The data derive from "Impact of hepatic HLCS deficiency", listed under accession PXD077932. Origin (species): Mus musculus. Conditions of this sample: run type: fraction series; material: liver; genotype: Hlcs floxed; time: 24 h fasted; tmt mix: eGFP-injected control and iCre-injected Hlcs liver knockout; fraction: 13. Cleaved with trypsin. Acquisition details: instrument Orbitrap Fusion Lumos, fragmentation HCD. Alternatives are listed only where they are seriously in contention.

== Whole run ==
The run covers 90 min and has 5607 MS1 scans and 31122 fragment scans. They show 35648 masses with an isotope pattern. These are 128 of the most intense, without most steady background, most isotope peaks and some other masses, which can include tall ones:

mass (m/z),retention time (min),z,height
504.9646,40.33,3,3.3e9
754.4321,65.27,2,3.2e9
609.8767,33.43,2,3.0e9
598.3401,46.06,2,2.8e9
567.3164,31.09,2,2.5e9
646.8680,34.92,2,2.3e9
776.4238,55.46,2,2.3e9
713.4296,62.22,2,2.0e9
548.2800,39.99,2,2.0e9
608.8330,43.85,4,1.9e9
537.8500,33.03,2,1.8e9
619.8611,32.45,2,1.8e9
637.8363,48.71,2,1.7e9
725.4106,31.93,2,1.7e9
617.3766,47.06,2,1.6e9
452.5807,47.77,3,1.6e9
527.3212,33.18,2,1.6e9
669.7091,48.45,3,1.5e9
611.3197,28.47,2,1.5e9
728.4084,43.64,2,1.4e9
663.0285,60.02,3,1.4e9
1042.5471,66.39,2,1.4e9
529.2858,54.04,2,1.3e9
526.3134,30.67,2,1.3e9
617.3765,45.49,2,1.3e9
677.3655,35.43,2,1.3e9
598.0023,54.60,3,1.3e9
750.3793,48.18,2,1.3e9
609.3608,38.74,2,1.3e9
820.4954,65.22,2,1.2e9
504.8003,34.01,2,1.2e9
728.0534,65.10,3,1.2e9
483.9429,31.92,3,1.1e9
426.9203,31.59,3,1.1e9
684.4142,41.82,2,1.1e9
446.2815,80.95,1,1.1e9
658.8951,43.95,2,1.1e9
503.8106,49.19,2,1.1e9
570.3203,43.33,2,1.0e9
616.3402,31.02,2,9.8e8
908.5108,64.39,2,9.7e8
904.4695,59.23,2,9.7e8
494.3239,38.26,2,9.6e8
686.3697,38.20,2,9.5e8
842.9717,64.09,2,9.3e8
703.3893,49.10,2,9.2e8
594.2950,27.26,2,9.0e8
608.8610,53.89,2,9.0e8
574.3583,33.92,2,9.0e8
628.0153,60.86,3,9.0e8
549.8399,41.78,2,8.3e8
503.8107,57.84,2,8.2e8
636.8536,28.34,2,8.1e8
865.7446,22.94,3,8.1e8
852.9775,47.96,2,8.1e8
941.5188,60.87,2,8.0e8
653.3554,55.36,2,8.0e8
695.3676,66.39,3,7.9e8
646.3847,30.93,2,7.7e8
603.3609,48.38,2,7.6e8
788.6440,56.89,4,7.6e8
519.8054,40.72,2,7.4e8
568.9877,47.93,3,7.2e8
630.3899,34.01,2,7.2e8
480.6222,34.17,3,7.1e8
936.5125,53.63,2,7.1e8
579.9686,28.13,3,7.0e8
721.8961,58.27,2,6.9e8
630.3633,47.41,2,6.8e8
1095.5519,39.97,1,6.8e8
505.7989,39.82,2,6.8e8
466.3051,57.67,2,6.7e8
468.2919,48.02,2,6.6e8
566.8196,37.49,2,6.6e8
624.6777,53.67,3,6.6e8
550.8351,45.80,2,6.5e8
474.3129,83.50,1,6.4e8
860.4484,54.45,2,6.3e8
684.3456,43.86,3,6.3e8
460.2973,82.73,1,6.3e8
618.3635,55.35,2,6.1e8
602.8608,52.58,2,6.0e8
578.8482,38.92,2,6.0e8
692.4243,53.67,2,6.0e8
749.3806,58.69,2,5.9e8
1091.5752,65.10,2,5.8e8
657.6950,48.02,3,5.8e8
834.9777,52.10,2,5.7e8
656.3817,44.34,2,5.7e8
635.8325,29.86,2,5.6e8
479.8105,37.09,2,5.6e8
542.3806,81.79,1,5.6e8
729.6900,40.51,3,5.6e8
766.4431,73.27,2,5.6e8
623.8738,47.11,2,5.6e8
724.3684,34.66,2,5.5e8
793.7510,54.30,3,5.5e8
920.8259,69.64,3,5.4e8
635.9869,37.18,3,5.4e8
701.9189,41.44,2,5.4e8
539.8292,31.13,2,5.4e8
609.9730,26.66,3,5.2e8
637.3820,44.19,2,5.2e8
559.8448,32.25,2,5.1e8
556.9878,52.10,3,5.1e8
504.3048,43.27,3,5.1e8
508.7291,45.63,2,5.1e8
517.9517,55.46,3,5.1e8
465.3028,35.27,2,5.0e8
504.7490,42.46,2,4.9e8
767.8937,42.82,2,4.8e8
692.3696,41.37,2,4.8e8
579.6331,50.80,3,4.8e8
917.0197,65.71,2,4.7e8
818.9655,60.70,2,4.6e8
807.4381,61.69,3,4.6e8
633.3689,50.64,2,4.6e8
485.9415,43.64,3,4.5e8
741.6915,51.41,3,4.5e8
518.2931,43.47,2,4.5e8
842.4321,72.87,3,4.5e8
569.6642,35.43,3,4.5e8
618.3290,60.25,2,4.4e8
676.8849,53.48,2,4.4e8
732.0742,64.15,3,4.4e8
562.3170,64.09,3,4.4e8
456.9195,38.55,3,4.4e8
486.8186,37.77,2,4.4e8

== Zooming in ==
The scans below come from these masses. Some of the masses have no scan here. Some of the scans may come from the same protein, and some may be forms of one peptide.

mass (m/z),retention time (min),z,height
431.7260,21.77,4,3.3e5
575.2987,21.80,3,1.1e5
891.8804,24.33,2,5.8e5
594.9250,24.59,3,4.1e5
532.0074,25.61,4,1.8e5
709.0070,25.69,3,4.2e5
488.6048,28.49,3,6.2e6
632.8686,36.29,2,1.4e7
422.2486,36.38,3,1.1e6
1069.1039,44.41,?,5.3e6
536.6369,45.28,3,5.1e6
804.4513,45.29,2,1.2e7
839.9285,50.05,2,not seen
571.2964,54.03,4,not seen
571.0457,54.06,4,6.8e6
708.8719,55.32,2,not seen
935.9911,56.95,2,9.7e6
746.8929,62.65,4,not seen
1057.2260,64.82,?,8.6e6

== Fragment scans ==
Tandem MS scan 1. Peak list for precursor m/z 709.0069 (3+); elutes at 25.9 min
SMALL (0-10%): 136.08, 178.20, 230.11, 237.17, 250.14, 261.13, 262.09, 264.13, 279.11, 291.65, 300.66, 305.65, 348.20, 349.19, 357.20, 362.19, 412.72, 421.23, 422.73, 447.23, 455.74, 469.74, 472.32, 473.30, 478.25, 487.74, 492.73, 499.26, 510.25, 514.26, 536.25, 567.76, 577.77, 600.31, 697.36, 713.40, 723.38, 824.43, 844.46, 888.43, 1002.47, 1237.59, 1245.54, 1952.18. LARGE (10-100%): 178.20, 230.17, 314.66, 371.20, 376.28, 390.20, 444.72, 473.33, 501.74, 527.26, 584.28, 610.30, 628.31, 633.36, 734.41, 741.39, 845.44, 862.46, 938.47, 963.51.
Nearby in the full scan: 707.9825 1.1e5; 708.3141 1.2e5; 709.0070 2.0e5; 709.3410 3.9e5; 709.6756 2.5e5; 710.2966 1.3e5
Hits:
1) [TMT6plex]-C[Carbamidomethyl]HTIM[Oxidation]NC[Carbamidomethyl]TQTC[Carbamidomethyl]PK[TMT6plex] (firm)
Source protein: Succinate dehydrogenase [ubiquinone] iron-sulfur subunit, mitochondrial (Sdhb, Q9CQA3)
Peak identities: 376.28 (y1); 473.33 (y2); 237.17 (y2^2+); 633.36 (y3); 734.41 (y4); 862.46 (y5); 963.51 (y6); 1237.59 (y8); 390.20 (b1); 527.26 (b2); 264.13 (b2^2+); 628.31 (b3); 314.66 (b3^2+); 741.39 (b4); 371.20 (b4^2+); 888.43 (b5); 444.72 (b5^2+); 1002.47 (b6); 501.74 (b6^2+); 844.46 (y5-H2O); 845.44 (y5-NH3); 422.73 (y5-H2O^2+); 610.30 (b3-H2O); 305.65 (b3-H2O^2+); 723.38 (b4-H2O); 362.19 (b4-H2O^2+); 824.43 (b5-CH4SO); 938.47 (b6-CH4SO); 492.73 (b6-H2O^2+); 1245.54 (b8-H2O); 499.26 (a2); 600.31 (a3); 713.40 (a4); 230.11 (internal-TQ); 261.13 (internal-IM[Oxidation]); 262.09 (internal-M[Oxidation]N); 230.17 (cleaved tag)

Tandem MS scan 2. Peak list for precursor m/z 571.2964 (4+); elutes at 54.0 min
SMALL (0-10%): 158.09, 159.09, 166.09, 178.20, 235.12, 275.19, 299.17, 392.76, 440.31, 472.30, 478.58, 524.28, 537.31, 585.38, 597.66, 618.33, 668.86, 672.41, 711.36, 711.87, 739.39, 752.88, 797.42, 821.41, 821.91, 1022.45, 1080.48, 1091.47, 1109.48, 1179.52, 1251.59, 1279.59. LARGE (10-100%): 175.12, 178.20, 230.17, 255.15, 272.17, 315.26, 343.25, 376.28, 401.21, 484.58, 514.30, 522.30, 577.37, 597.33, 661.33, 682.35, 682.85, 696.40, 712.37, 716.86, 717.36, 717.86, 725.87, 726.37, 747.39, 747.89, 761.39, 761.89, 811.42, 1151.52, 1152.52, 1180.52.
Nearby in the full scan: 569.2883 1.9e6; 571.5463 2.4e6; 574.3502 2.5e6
Hits:
1) [TMT6plex]-IPHWERGEESAVM[Oxidation]LEPR with an M+1 precursor (firm)
Source protein: Carboxypeptidase Q (Cpq, Q9WVJ3)
Peak identities: 175.12 (y1); 272.17 (y2); 401.21 (y3); 514.30 (y4); 661.33 (y5); 343.25 (b1); 440.31 (b2); 577.37 (b3); 682.35 (b9^2+); 725.87 (b10^2+); 761.39 (b11^2+); 158.09 (y1-NH3); 255.15 (y2-NH3); 597.33 (y5-CH4SO); 696.40 (y6-CH4SO); 716.86 (b10-H2O^2+); 315.26 (a1); 235.12 (internal-PH); 159.09 (imm(W)); 230.17 (cleaved tag); 682.85 (b9^2+ M+1); 717.36 (b10-H2O^2+ M+1); 717.86 (b10-H2O^2+ M+2); 726.37 (b10^2+ M+1); 761.89 (b11^2+ M+1)

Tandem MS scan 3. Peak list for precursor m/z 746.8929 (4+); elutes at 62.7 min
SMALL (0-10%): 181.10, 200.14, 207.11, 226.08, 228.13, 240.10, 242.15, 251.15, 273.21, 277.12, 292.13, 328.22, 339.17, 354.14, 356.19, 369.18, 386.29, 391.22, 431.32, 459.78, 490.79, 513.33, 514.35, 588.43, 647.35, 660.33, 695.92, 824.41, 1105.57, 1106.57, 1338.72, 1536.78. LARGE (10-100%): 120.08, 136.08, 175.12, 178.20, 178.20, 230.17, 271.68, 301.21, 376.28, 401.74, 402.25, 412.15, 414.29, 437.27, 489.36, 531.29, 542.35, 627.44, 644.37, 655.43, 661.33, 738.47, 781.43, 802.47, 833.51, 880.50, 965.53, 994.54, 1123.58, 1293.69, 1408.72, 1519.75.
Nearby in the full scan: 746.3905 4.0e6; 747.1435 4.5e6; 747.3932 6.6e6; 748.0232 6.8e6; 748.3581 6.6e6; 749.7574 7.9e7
Hits:
1) [TMT6plex]-AIQIM[Oxidation]YQNLQQDGLENVHLEQVR (firm)
Source protein: Carboxypeptidase Q (Cpq, Q9WVJ3)
Peak identities: 175.12 (y1); 402.25 (y3); 531.29 (y4); 644.37 (y5); 781.43 (y6); 391.22 (y6^2+); 880.50 (y7); 994.54 (y8); 1123.58 (y9); 1293.69 (y11); 647.35 (y11^2+); 1408.72 (y12); 1536.78 (y13); 301.21 (b1); 414.29 (b2); 542.35 (b3); 655.43 (b4); 802.47 (b5); 965.53 (b6); 1105.57 (y9-H2O); 1106.57 (y9-NH3); 1519.75 (y13-NH3); 824.41 (y14-NH3^2+); 738.47 (b5-CH4SO); 273.21 (a1); 386.29 (a2); 514.35 (a3); 627.44 (a4); 200.14 (internal-NL-CO); 228.13 (internal-NL); 242.15 (internal-IQ); 251.15 (internal-HL); 292.13 (internal-YQ); 356.19 (internal-QNL); 136.08 (imm(Y)); 230.17 (cleaved tag)

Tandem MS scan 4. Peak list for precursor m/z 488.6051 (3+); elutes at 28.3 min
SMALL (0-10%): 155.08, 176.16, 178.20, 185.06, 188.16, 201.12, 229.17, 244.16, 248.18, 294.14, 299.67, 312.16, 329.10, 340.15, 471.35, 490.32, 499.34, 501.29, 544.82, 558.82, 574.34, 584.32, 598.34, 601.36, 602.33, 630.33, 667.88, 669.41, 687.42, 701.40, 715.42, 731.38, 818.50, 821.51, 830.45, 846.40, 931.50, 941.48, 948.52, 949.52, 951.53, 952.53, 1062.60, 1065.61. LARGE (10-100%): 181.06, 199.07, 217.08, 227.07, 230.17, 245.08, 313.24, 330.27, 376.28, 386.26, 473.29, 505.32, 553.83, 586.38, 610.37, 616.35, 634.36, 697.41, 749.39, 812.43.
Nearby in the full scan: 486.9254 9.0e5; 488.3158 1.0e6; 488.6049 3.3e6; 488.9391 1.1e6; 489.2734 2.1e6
Hits:
1) EDIK[TMT6plex]DEEK[TMT6plex] (firm)
Source protein: Complement C5 (C5, P06684)
Peak identities: 376.28 (y1); 505.32 (y2); 634.36 (y3); 749.39 (y4); 553.83 (y5^2+); 610.37 (y6^2+); 667.88 (y7^2+); 245.08 (b2); 715.42 (b4); 830.45 (b5); 244.16 (y2-H2O^2+); 616.35 (y3-H2O); 731.38 (y4-H2O); 544.82 (y5-H2O^2+); 601.36 (y6-H2O^2+); 227.07 (b2-H2O); 340.15 (b3-H2O); 697.41 (b4-H2O); 812.43 (b5-H2O); 941.48 (b6-H2O); 217.08 (a2); 687.42 (a4); 471.35 (internal-IK[TMT6plex]); 473.29 (internal-K[TMT6plex]D); 584.32 (internal-K[TMT6plex]DE-H2O); 586.38 (internal-DIK[TMT6plex]); 602.33 (internal-K[TMT6plex]DE); 701.40 (internal-DIK[TMT6plex]D); 230.17 (cleaved tag)

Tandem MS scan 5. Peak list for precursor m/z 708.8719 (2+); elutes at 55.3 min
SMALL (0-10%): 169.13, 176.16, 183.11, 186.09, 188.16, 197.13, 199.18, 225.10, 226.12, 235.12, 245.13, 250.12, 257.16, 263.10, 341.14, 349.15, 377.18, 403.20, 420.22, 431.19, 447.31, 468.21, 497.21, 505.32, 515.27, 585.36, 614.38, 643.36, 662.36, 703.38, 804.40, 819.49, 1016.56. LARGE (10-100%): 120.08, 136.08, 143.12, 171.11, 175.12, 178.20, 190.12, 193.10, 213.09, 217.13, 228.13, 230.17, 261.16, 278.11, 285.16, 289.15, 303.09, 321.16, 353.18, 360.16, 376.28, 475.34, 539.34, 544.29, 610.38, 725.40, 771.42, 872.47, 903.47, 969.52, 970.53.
Hits:
1) VAGGYPFDAYK[TMT6plex] (firm)
Source protein: Ubiquitin-like modifier-activating enzyme 6 (Uba6, Q8C7R4)
Peak identities: 376.28 (y1); 539.34 (y2); 610.38 (y3); 725.40 (y4); 872.47 (y5); 969.52 (y6); 171.11 (b2); 228.13 (b3); 285.16 (b4); 143.12 (a2); 257.16 (a4); 186.09 (internal-AGG); 217.13 (internal-PF-CO); 245.13 (internal-PF); 263.10 (internal-FD); 278.11 (internal-GGY); 349.15 (internal-AGGY); 360.16 (internal-PFD); 431.19 (internal-PFDA); 120.08 (imm(F)); 136.08 (imm(Y)); 230.17 (cleaved tag)

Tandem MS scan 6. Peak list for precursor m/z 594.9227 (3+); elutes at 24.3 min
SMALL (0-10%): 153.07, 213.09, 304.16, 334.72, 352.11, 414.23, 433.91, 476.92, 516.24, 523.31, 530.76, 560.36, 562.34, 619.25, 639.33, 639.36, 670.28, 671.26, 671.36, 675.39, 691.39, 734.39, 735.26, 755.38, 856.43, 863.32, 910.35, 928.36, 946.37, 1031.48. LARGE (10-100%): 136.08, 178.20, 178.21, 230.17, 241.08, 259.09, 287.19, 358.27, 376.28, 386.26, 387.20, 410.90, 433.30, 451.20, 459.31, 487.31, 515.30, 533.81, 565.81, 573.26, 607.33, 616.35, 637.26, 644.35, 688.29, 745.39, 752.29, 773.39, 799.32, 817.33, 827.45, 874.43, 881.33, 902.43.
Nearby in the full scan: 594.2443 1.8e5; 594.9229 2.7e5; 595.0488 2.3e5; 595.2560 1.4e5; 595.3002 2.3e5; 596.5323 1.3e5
Hits:
1) [TMT6plex]-GVEEEEEDGEM[Oxidation]RE (firm)
Source protein: Small nuclear ribonucleoprotein F (Snrpf, P62307)
Peak identities: 304.16 (y2); 451.20 (y3); 637.26 (y5); 752.29 (y6); 881.33 (y7); 287.19 (b1); 386.26 (b2); 515.30 (b3); 644.35 (b4); 773.39 (b5); 902.43 (b6); 1031.48 (b7); 387.20 (y3-CH4SO); 516.24 (y4-CH4SO); 573.26 (y5-CH4SO); 619.25 (y5-H2O); 688.29 (y6-CH4SO); 735.26 (y6-NH3); 817.33 (y7-CH4SO); 863.32 (y7-H2O); 946.37 (y8-CH4SO); 755.38 (b5-H2O); 358.27 (a2); 487.31 (a3); 616.35 (a4); 745.39 (a5); 874.43 (a6); 241.08 (internal-EE-H2O); 259.09 (internal-EE); 230.17 (cleaved tag)

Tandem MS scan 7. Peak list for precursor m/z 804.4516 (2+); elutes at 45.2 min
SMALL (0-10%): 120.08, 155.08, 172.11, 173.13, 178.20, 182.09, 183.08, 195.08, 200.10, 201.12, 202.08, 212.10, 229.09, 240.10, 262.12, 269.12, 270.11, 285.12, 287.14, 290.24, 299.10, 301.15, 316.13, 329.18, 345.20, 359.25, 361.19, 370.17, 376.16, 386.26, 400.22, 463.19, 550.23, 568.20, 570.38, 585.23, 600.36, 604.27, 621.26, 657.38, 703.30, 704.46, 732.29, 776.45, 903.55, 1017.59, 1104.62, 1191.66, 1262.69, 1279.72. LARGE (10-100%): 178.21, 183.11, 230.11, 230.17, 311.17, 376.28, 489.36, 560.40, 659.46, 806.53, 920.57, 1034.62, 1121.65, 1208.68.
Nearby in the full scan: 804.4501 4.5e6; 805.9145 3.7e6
Hits:
1) VTQASSNNFVAIK[TMT6plex] (firm)
Source protein: UBX domain-containing protein 4 (Ubxn4, Q8VCH8)
Peak identities: 376.28 (y1); 489.36 (y2); 560.40 (y3); 659.46 (y4); 806.53 (y5); 920.57 (y6); 1034.62 (y7); 1121.65 (y8); 1208.68 (y9); 1279.72 (y10); 201.12 (b2); 329.18 (b3); 400.22 (b4); 359.25 (y1-NH3); 903.55 (y6-NH3); 1017.59 (y7-NH3); 1104.62 (y8-NH3); 1191.66 (y9-NH3); 1262.69 (y10-NH3); 183.11 (b2-H2O); 311.17 (b3-H2O); 173.13 (a2); 172.11 (internal-QA-CO); 200.10 (internal-QA); 202.08 (internal-SN); 212.10 (internal-TQ-H2O); 229.09 (internal-NN); 230.11 (internal-TQ); 262.12 (internal-NF); 269.12 (internal-QAS-H2O); 287.14 (internal-QAS); 301.15 (internal-TQA); 316.13 (internal-SNN); 361.19 (internal-NFV); 376.16 (internal-NNF); 463.19 (internal-SNNF); 120.08 (imm(F)); 230.17 (cleaved tag)

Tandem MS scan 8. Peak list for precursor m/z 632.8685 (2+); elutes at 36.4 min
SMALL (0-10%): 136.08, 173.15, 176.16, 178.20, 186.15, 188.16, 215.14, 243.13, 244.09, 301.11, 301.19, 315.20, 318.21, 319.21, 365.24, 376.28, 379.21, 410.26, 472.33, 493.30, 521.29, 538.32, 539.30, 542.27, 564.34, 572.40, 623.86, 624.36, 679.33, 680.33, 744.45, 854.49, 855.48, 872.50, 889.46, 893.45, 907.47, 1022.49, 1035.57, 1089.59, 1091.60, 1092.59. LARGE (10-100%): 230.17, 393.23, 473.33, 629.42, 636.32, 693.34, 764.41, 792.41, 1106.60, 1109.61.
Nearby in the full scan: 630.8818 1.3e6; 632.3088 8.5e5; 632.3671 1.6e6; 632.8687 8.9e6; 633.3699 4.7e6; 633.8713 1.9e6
Hits:
1) [TMT6plex]-YQDGVPK[TMT6plex] (firm)
Source protein: Carboxypeptidase Q (Cpq, Q9WVJ3)
Peak identities: 376.28 (y1); 473.33 (y2); 572.40 (y3); 629.42 (y4); 744.45 (y5); 872.50 (y6); 393.23 (b1); 521.29 (b2); 636.32 (b3); 693.34 (b4); 792.41 (b5); 889.46 (b6); 854.49 (y6-H2O); 855.48 (y6-NH3); 365.24 (a1); 493.30 (a2); 764.41 (a5); 623.86 (parent-H2O^2+); 624.36 (parent-NH3^2+); 244.09 (internal-QD); 301.11 (internal-QDG); 136.08 (imm(Y)); 230.17 (cleaved tag)

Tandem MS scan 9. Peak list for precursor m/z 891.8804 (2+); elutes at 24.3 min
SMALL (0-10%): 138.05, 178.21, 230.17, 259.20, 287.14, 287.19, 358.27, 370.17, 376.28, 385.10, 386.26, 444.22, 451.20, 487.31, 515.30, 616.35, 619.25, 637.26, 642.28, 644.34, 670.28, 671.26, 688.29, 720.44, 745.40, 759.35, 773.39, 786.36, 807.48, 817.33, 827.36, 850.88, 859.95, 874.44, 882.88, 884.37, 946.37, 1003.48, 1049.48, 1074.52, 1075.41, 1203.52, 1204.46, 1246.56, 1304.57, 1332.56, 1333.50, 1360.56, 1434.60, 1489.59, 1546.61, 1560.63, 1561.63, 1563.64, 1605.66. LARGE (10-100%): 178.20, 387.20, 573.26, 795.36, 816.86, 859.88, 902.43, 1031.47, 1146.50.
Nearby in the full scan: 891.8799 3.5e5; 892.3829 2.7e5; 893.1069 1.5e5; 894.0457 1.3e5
The same neutral mass as scan 6, in a different charge state and at about the same time. The peaks in common include that scan's b2, b3, b4, b5, b6, b7, y3 and y5.
Hits:
1) [TMT6plex]-GVEEEEEDGEM[Oxidation]RE (firm)
Source protein: Small nuclear ribonucleoprotein F (Snrpf, P62307)
Peak identities: 451.20 (y3); 637.26 (y5); 287.19 (b1); 386.26 (b2); 515.30 (b3); 644.34 (b4); 773.39 (b5); 902.43 (b6); 1031.47 (b7); 1146.50 (b8); 1203.52 (b9); 1332.56 (b10); 287.14 (y2-NH3); 387.20 (y3-CH4SO); 573.26 (y5-CH4SO); 619.25 (y5-H2O); 688.29 (y6-CH4SO); 817.33 (y7-CH4SO); 946.37 (y8-CH4SO); 1075.41 (y9-CH4SO); 1204.46 (y10-CH4SO); 1333.50 (y11-CH4SO); 259.20 (a1); 358.27 (a2); 487.31 (a3); 616.35 (a4); 745.40 (a5); 874.44 (a6); 1003.48 (a7); 1304.57 (a10); 859.88 (parent-CH4SO^2+); 882.88 (parent-H2O^2+); 230.17 (cleaved tag)

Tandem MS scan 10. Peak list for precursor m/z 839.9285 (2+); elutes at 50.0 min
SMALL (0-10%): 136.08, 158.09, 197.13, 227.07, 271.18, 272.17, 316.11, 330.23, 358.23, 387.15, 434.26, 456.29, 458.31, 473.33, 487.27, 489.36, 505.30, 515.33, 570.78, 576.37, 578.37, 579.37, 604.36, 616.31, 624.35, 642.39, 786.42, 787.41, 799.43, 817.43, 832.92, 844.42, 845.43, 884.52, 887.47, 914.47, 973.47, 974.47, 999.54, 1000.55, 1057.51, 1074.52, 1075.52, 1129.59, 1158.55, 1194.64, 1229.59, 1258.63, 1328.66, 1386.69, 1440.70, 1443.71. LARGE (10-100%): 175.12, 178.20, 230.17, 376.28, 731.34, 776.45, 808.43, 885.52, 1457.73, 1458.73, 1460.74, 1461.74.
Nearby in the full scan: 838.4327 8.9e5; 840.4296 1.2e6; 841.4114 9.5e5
Hits:
1) [TMT6plex]-QEEDLETM[Oxidation]AVLR (firm)
Source protein: Optineurin (Optn, Q8K3K8)
Peak identities: 175.12 (y1); 458.31 (y4); 358.23 (b1); 487.27 (b2); 616.31 (b3); 731.34 (b4); 844.42 (b5); 973.47 (b6); 1074.52 (b7); 158.09 (y1-NH3); 271.18 (y2-NH3); 642.39 (y6-CH4SO); 884.52 (y8-CH4SO); 999.54 (y9-CH4SO); 330.23 (a1); 230.17 (cleaved tag); 845.43 (b5 M+1)

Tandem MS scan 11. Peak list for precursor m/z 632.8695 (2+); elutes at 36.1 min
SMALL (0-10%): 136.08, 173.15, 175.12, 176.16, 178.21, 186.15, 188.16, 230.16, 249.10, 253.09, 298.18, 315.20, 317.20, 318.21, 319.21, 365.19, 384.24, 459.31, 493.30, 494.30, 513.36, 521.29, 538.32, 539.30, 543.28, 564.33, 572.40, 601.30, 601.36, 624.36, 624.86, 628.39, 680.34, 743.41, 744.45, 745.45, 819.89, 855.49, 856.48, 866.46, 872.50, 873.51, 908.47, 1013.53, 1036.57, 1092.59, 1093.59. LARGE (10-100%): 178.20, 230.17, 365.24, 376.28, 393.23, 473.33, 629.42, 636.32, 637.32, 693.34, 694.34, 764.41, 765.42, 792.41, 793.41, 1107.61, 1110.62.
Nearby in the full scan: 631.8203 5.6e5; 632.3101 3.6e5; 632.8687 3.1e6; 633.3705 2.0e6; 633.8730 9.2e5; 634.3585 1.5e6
Same precursor as scan 8 and at about the same time. Recurring here: scan 8's b4, b5, y1, y2, y3, y4, y5 and y6.
Hits:
1) [TMT6plex]-YQDGVPK[TMT6plex] (firm)
Source protein: Carboxypeptidase Q (Cpq, Q9WVJ3)
Peak identities: 376.28 (y1); 473.33 (y2); 572.40 (y3); 629.42 (y4); 744.45 (y5); 872.50 (y6); 393.23 (b1); 521.29 (b2); 636.32 (b3); 693.34 (b4); 792.41 (b5); 365.24 (a1); 493.30 (a2); 764.41 (a5); 136.08 (imm(Y)); 230.17 (cleaved tag)

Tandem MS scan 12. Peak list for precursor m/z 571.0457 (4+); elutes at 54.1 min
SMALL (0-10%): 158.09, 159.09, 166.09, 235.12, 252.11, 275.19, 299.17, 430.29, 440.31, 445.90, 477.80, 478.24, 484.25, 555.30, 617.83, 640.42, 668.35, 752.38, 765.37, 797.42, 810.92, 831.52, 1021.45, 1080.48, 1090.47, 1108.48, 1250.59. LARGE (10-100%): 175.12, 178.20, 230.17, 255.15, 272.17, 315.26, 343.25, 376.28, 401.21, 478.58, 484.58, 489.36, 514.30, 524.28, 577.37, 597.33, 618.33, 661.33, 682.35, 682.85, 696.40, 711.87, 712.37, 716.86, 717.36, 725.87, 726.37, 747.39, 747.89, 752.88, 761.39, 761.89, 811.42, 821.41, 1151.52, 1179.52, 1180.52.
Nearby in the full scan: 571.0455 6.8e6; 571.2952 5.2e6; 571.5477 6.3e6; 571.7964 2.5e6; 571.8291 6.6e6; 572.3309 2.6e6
Hits:
1) [TMT6plex]-IPHWERGEESAVM[Oxidation]LEPR (firm)
Source protein: Carboxypeptidase Q (Cpq, Q9WVJ3)
Peak identities: 175.12 (y1); 272.17 (y2); 401.21 (y3); 514.30 (y4); 661.33 (y5); 343.25 (b1); 440.31 (b2); 577.37 (b3); 617.83 (b8^2+); 682.35 (b9^2+); 725.87 (b10^2+); 484.25 (b10^3+); 761.39 (b11^2+); 810.92 (b12^2+); 158.09 (y1-NH3); 255.15 (y2-NH3); 597.33 (y5-CH4SO); 696.40 (y6-CH4SO); 716.86 (b10-H2O^2+); 752.38 (b11-H2O^2+); 315.26 (a1); 235.12 (internal-PH); 159.09 (imm(W)); 230.17 (cleaved tag); 484.58 (b10^3+ M+1); 682.85 (b9^2+ M+1); 717.36 (b10-H2O^2+ M+1); 726.37 (b10^2+ M+1); 752.88 (b11-H2O^2+ M+1); 761.89 (b11^2+ M+1)

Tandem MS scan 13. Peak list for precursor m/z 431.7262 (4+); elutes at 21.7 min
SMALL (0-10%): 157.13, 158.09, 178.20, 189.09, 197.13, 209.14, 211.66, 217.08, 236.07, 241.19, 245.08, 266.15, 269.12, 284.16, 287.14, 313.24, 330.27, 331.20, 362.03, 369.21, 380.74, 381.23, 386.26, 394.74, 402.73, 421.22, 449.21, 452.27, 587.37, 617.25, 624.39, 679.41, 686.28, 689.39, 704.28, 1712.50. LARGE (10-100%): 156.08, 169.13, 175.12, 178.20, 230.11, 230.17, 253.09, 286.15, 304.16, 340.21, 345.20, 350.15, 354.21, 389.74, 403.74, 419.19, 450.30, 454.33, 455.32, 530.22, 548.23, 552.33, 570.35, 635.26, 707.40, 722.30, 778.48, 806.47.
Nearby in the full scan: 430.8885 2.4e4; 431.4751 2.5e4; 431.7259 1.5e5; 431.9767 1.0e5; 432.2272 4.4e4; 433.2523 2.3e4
Hits:
1) K[TMT6plex]PDHVPVSSEDER (firm)
Source protein: Ubiquitin-like modifier-activating enzyme 6 (Uba6, Q8C7R4)
Peak identities: 175.12 (y1); 304.16 (y2); 419.19 (y3); 548.23 (y4); 635.26 (y5); 722.30 (y6); 455.32 (b2); 570.35 (b3); 707.40 (b4); 354.21 (b4^2+); 806.47 (b5); 403.74 (b5^2+); 452.27 (b6^2+); 158.09 (y1-NH3); 286.15 (y2-H2O); 287.14 (y2-NH3); 530.22 (y4-H2O); 617.25 (y5-H2O); 704.28 (y6-H2O); 552.33 (b3-H2O); 689.39 (b4-H2O); 345.20 (b4-H2O^2+); 394.74 (b5-H2O^2+); 330.27 (a1); 679.41 (a4); 778.48 (a5); 169.13 (internal-VP-CO); 189.09 (internal-SE-CO); 197.13 (internal-VP); 217.08 (internal-SE); 245.08 (internal-ED); 253.09 (internal-DH); 266.15 (internal-PVS-H2O); 284.16 (internal-PVS); 350.15 (internal-PDH); 449.21 (internal-PDHV); 230.17 (cleaved tag)

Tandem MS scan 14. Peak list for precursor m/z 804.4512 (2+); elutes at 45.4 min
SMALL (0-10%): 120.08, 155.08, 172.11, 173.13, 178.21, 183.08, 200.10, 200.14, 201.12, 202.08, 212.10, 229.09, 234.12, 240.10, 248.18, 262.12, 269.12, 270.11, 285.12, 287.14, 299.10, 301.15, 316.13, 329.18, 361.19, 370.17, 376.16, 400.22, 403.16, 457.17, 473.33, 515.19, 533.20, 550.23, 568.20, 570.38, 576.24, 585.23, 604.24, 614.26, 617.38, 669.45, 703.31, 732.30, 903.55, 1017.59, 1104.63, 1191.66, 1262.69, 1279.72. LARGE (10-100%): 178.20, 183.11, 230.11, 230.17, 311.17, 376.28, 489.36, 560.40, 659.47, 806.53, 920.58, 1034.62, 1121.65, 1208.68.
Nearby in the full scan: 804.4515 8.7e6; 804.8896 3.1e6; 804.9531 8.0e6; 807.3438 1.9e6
The same precursor as scan 7 and at about the same time. Recurring here: scan 7's y3, y4, y5, y6, y7, y8, y9 and y10.
Hits:
1) VTQASSNNFVAIK[TMT6plex] (firm)
Source protein: UBX domain-containing protein 4 (Ubxn4, Q8VCH8)
Peak identities: 376.28 (y1); 489.36 (y2); 560.40 (y3); 659.47 (y4); 806.53 (y5); 920.58 (y6); 1034.62 (y7); 1121.65 (y8); 1208.68 (y9); 1279.72 (y10); 201.12 (b2); 329.18 (b3); 400.22 (b4); 903.55 (y6-NH3); 1017.59 (y7-NH3); 1104.63 (y8-NH3); 1191.66 (y9-NH3); 1262.69 (y10-NH3); 183.11 (b2-H2O); 311.17 (b3-H2O); 173.13 (a2); 172.11 (internal-QA-CO); 200.10 (internal-QA); 202.08 (internal-SN); 212.10 (internal-TQ-H2O); 229.09 (internal-NN); 230.11 (internal-TQ); 234.12 (internal-NF-CO); 262.12 (internal-NF); 269.12 (internal-QAS-H2O); 287.14 (internal-QAS); 301.15 (internal-TQA); 316.13 (internal-SNN); 361.19 (internal-NFV); 376.16 (internal-NNF); 403.16 (internal-SSNN); 120.08 (imm(F)); 230.17 (cleaved tag)

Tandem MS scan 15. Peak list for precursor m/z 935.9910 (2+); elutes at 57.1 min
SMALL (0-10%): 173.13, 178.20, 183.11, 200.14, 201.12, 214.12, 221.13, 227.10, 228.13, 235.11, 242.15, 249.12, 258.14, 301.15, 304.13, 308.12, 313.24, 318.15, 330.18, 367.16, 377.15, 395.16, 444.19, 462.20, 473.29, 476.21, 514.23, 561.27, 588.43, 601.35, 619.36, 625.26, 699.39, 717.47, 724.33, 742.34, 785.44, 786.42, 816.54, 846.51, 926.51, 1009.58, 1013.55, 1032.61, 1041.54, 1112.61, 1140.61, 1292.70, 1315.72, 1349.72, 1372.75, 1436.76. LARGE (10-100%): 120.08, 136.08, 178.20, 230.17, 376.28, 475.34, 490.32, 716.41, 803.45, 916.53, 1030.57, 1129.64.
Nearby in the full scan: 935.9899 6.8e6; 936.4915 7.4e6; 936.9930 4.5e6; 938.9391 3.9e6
Hits:
1) VTFSSGYVNLSPENK[TMT6plex] (firm)
Source protein: Complement C5 (C5, P06684)
Peak identities: 376.28 (y1); 490.32 (y2); 619.36 (y3); 716.41 (y4); 803.45 (y5); 916.53 (y6); 1030.57 (y7); 1129.64 (y8); 1292.70 (y9); 1349.72 (y10); 1436.76 (y11); 201.12 (b2); 742.34 (b7); 473.29 (y2-NH3); 601.35 (y3-H2O); 699.39 (y4-NH3); 785.44 (y5-H2O); 786.42 (y5-NH3); 1013.55 (y7-NH3); 1112.61 (y8-NH3); 183.11 (b2-H2O); 330.18 (b3-H2O); 561.27 (b6-H2O); 724.33 (b7-H2O); 173.13 (a2); 200.14 (internal-NL-CO); 214.12 (internal-VN); 221.13 (internal-TF-CO); 227.10 (internal-PE); 228.13 (internal-NL); 235.11 (internal-FS); 249.12 (internal-TF); 308.12 (internal-SGY); 395.16 (internal-SSGY); 120.08 (imm(F)); 136.08 (imm(Y)); 230.17 (cleaved tag)

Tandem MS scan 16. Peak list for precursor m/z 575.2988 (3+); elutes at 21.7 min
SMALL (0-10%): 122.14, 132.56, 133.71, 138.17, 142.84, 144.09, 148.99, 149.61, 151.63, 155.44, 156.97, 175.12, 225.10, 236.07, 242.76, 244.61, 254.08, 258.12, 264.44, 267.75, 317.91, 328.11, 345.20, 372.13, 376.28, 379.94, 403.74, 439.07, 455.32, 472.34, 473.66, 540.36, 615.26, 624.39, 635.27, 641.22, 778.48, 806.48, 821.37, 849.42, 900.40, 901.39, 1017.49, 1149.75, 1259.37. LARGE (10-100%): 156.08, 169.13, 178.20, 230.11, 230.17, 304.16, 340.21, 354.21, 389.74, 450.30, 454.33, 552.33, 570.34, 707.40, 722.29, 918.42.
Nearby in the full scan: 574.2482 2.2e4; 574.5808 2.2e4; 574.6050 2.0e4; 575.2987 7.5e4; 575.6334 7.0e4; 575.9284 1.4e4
Same neutral mass as scan 13, in a different charge state and at about the same time. The peaks in common include that scan's b4, b4^2+, b5, b5^2+, y1, y2, y5 and y6.
Hits:
1) K[TMT6plex]PDHVPVSSEDER (good)
Source protein: Ubiquitin-like modifier-activating enzyme 6 (Uba6, Q8C7R4)
Peak identities: 175.12 (y1); 304.16 (y2); 635.27 (y5); 722.29 (y6); 821.37 (y7); 918.42 (y8); 1017.49 (y9); 455.32 (b2); 570.34 (b3); 707.40 (b4); 354.21 (b4^2+); 806.48 (b5); 403.74 (b5^2+); 900.40 (y8-H2O); 901.39 (y8-NH3); 552.33 (b3-H2O); 345.20 (b4-H2O^2+); 778.48 (a5); 615.26 (internal-PVSSED); 230.17 (cleaved tag)

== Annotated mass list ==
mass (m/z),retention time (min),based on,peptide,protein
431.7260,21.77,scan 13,K[TMT6plex]PDHVPVSSEDER,Uba6
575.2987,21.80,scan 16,K[TMT6plex]PDHVPVSSEDER,Uba6
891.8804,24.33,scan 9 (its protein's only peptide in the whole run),[TMT6plex]-GVEEEEEDGEM[Oxidation]RE,Snrpf (rests on one peptide)
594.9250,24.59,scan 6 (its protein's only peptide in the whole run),[TMT6plex]-GVEEEEEDGEM[Oxidation]RE,Snrpf (rests on one peptide)
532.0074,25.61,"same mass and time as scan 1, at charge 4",[TMT6plex]-C[Carbamidomethyl]HTIM[Oxidation]NC[Carbamidomethyl]TQTC[Carbamidomethyl]PK[TMT6plex],Sdhb
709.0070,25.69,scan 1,[TMT6plex]-C[Carbamidomethyl]HTIM[Oxidation]NC[Carbamidomethyl]TQTC[Carbamidomethyl]PK[TMT6plex],Sdhb
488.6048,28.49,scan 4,EDIK[TMT6plex]DEEK[TMT6plex],C5
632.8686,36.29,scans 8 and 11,[TMT6plex]-YQDGVPK[TMT6plex],Cpq
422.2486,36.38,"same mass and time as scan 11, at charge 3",[TMT6plex]-YQDGVPK[TMT6plex],Cpq
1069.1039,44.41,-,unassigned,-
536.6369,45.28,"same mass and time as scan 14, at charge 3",VTQASSNNFVAIK[TMT6plex],Ubxn4
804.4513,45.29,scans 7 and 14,VTQASSNNFVAIK[TMT6plex],Ubxn4
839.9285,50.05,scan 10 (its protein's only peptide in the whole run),[TMT6plex]-QEEDLETM[Oxidation]AVLR,Optn (rests on one peptide)
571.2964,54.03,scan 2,[TMT6plex]-IPHWERGEESAVM[Oxidation]LEPR with an M+1 precursor,Cpq
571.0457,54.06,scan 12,[TMT6plex]-IPHWERGEESAVM[Oxidation]LEPR,Cpq
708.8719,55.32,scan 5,VAGGYPFDAYK[TMT6plex],Uba6
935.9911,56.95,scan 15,VTFSSGYVNLSPENK[TMT6plex],C5
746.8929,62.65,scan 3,[TMT6plex]-AIQIM[Oxidation]YQNLQQDGLENVHLEQVR,Cpq
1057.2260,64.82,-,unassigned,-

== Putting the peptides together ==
- Scans 2, 3, 8, 11 and 12: 3 peptides of Carboxypeptidase Q (Cpq, Q9WVJ3). These scans cover residues 85-124 and 220-226 of its 470 residues.
- Scans 4 and 15: 2 peptides of Complement C5 (C5, P06684). These scans cover residues 64-78 and 273-280 of its 1680 residues.
- Scans 5, 13 and 16: 2 peptides of Ubiquitin-like modifier-activating enzyme 6 (Uba6, Q8C7R4). These scans cover residues 810-822 and 912-922 of its 1053 residues.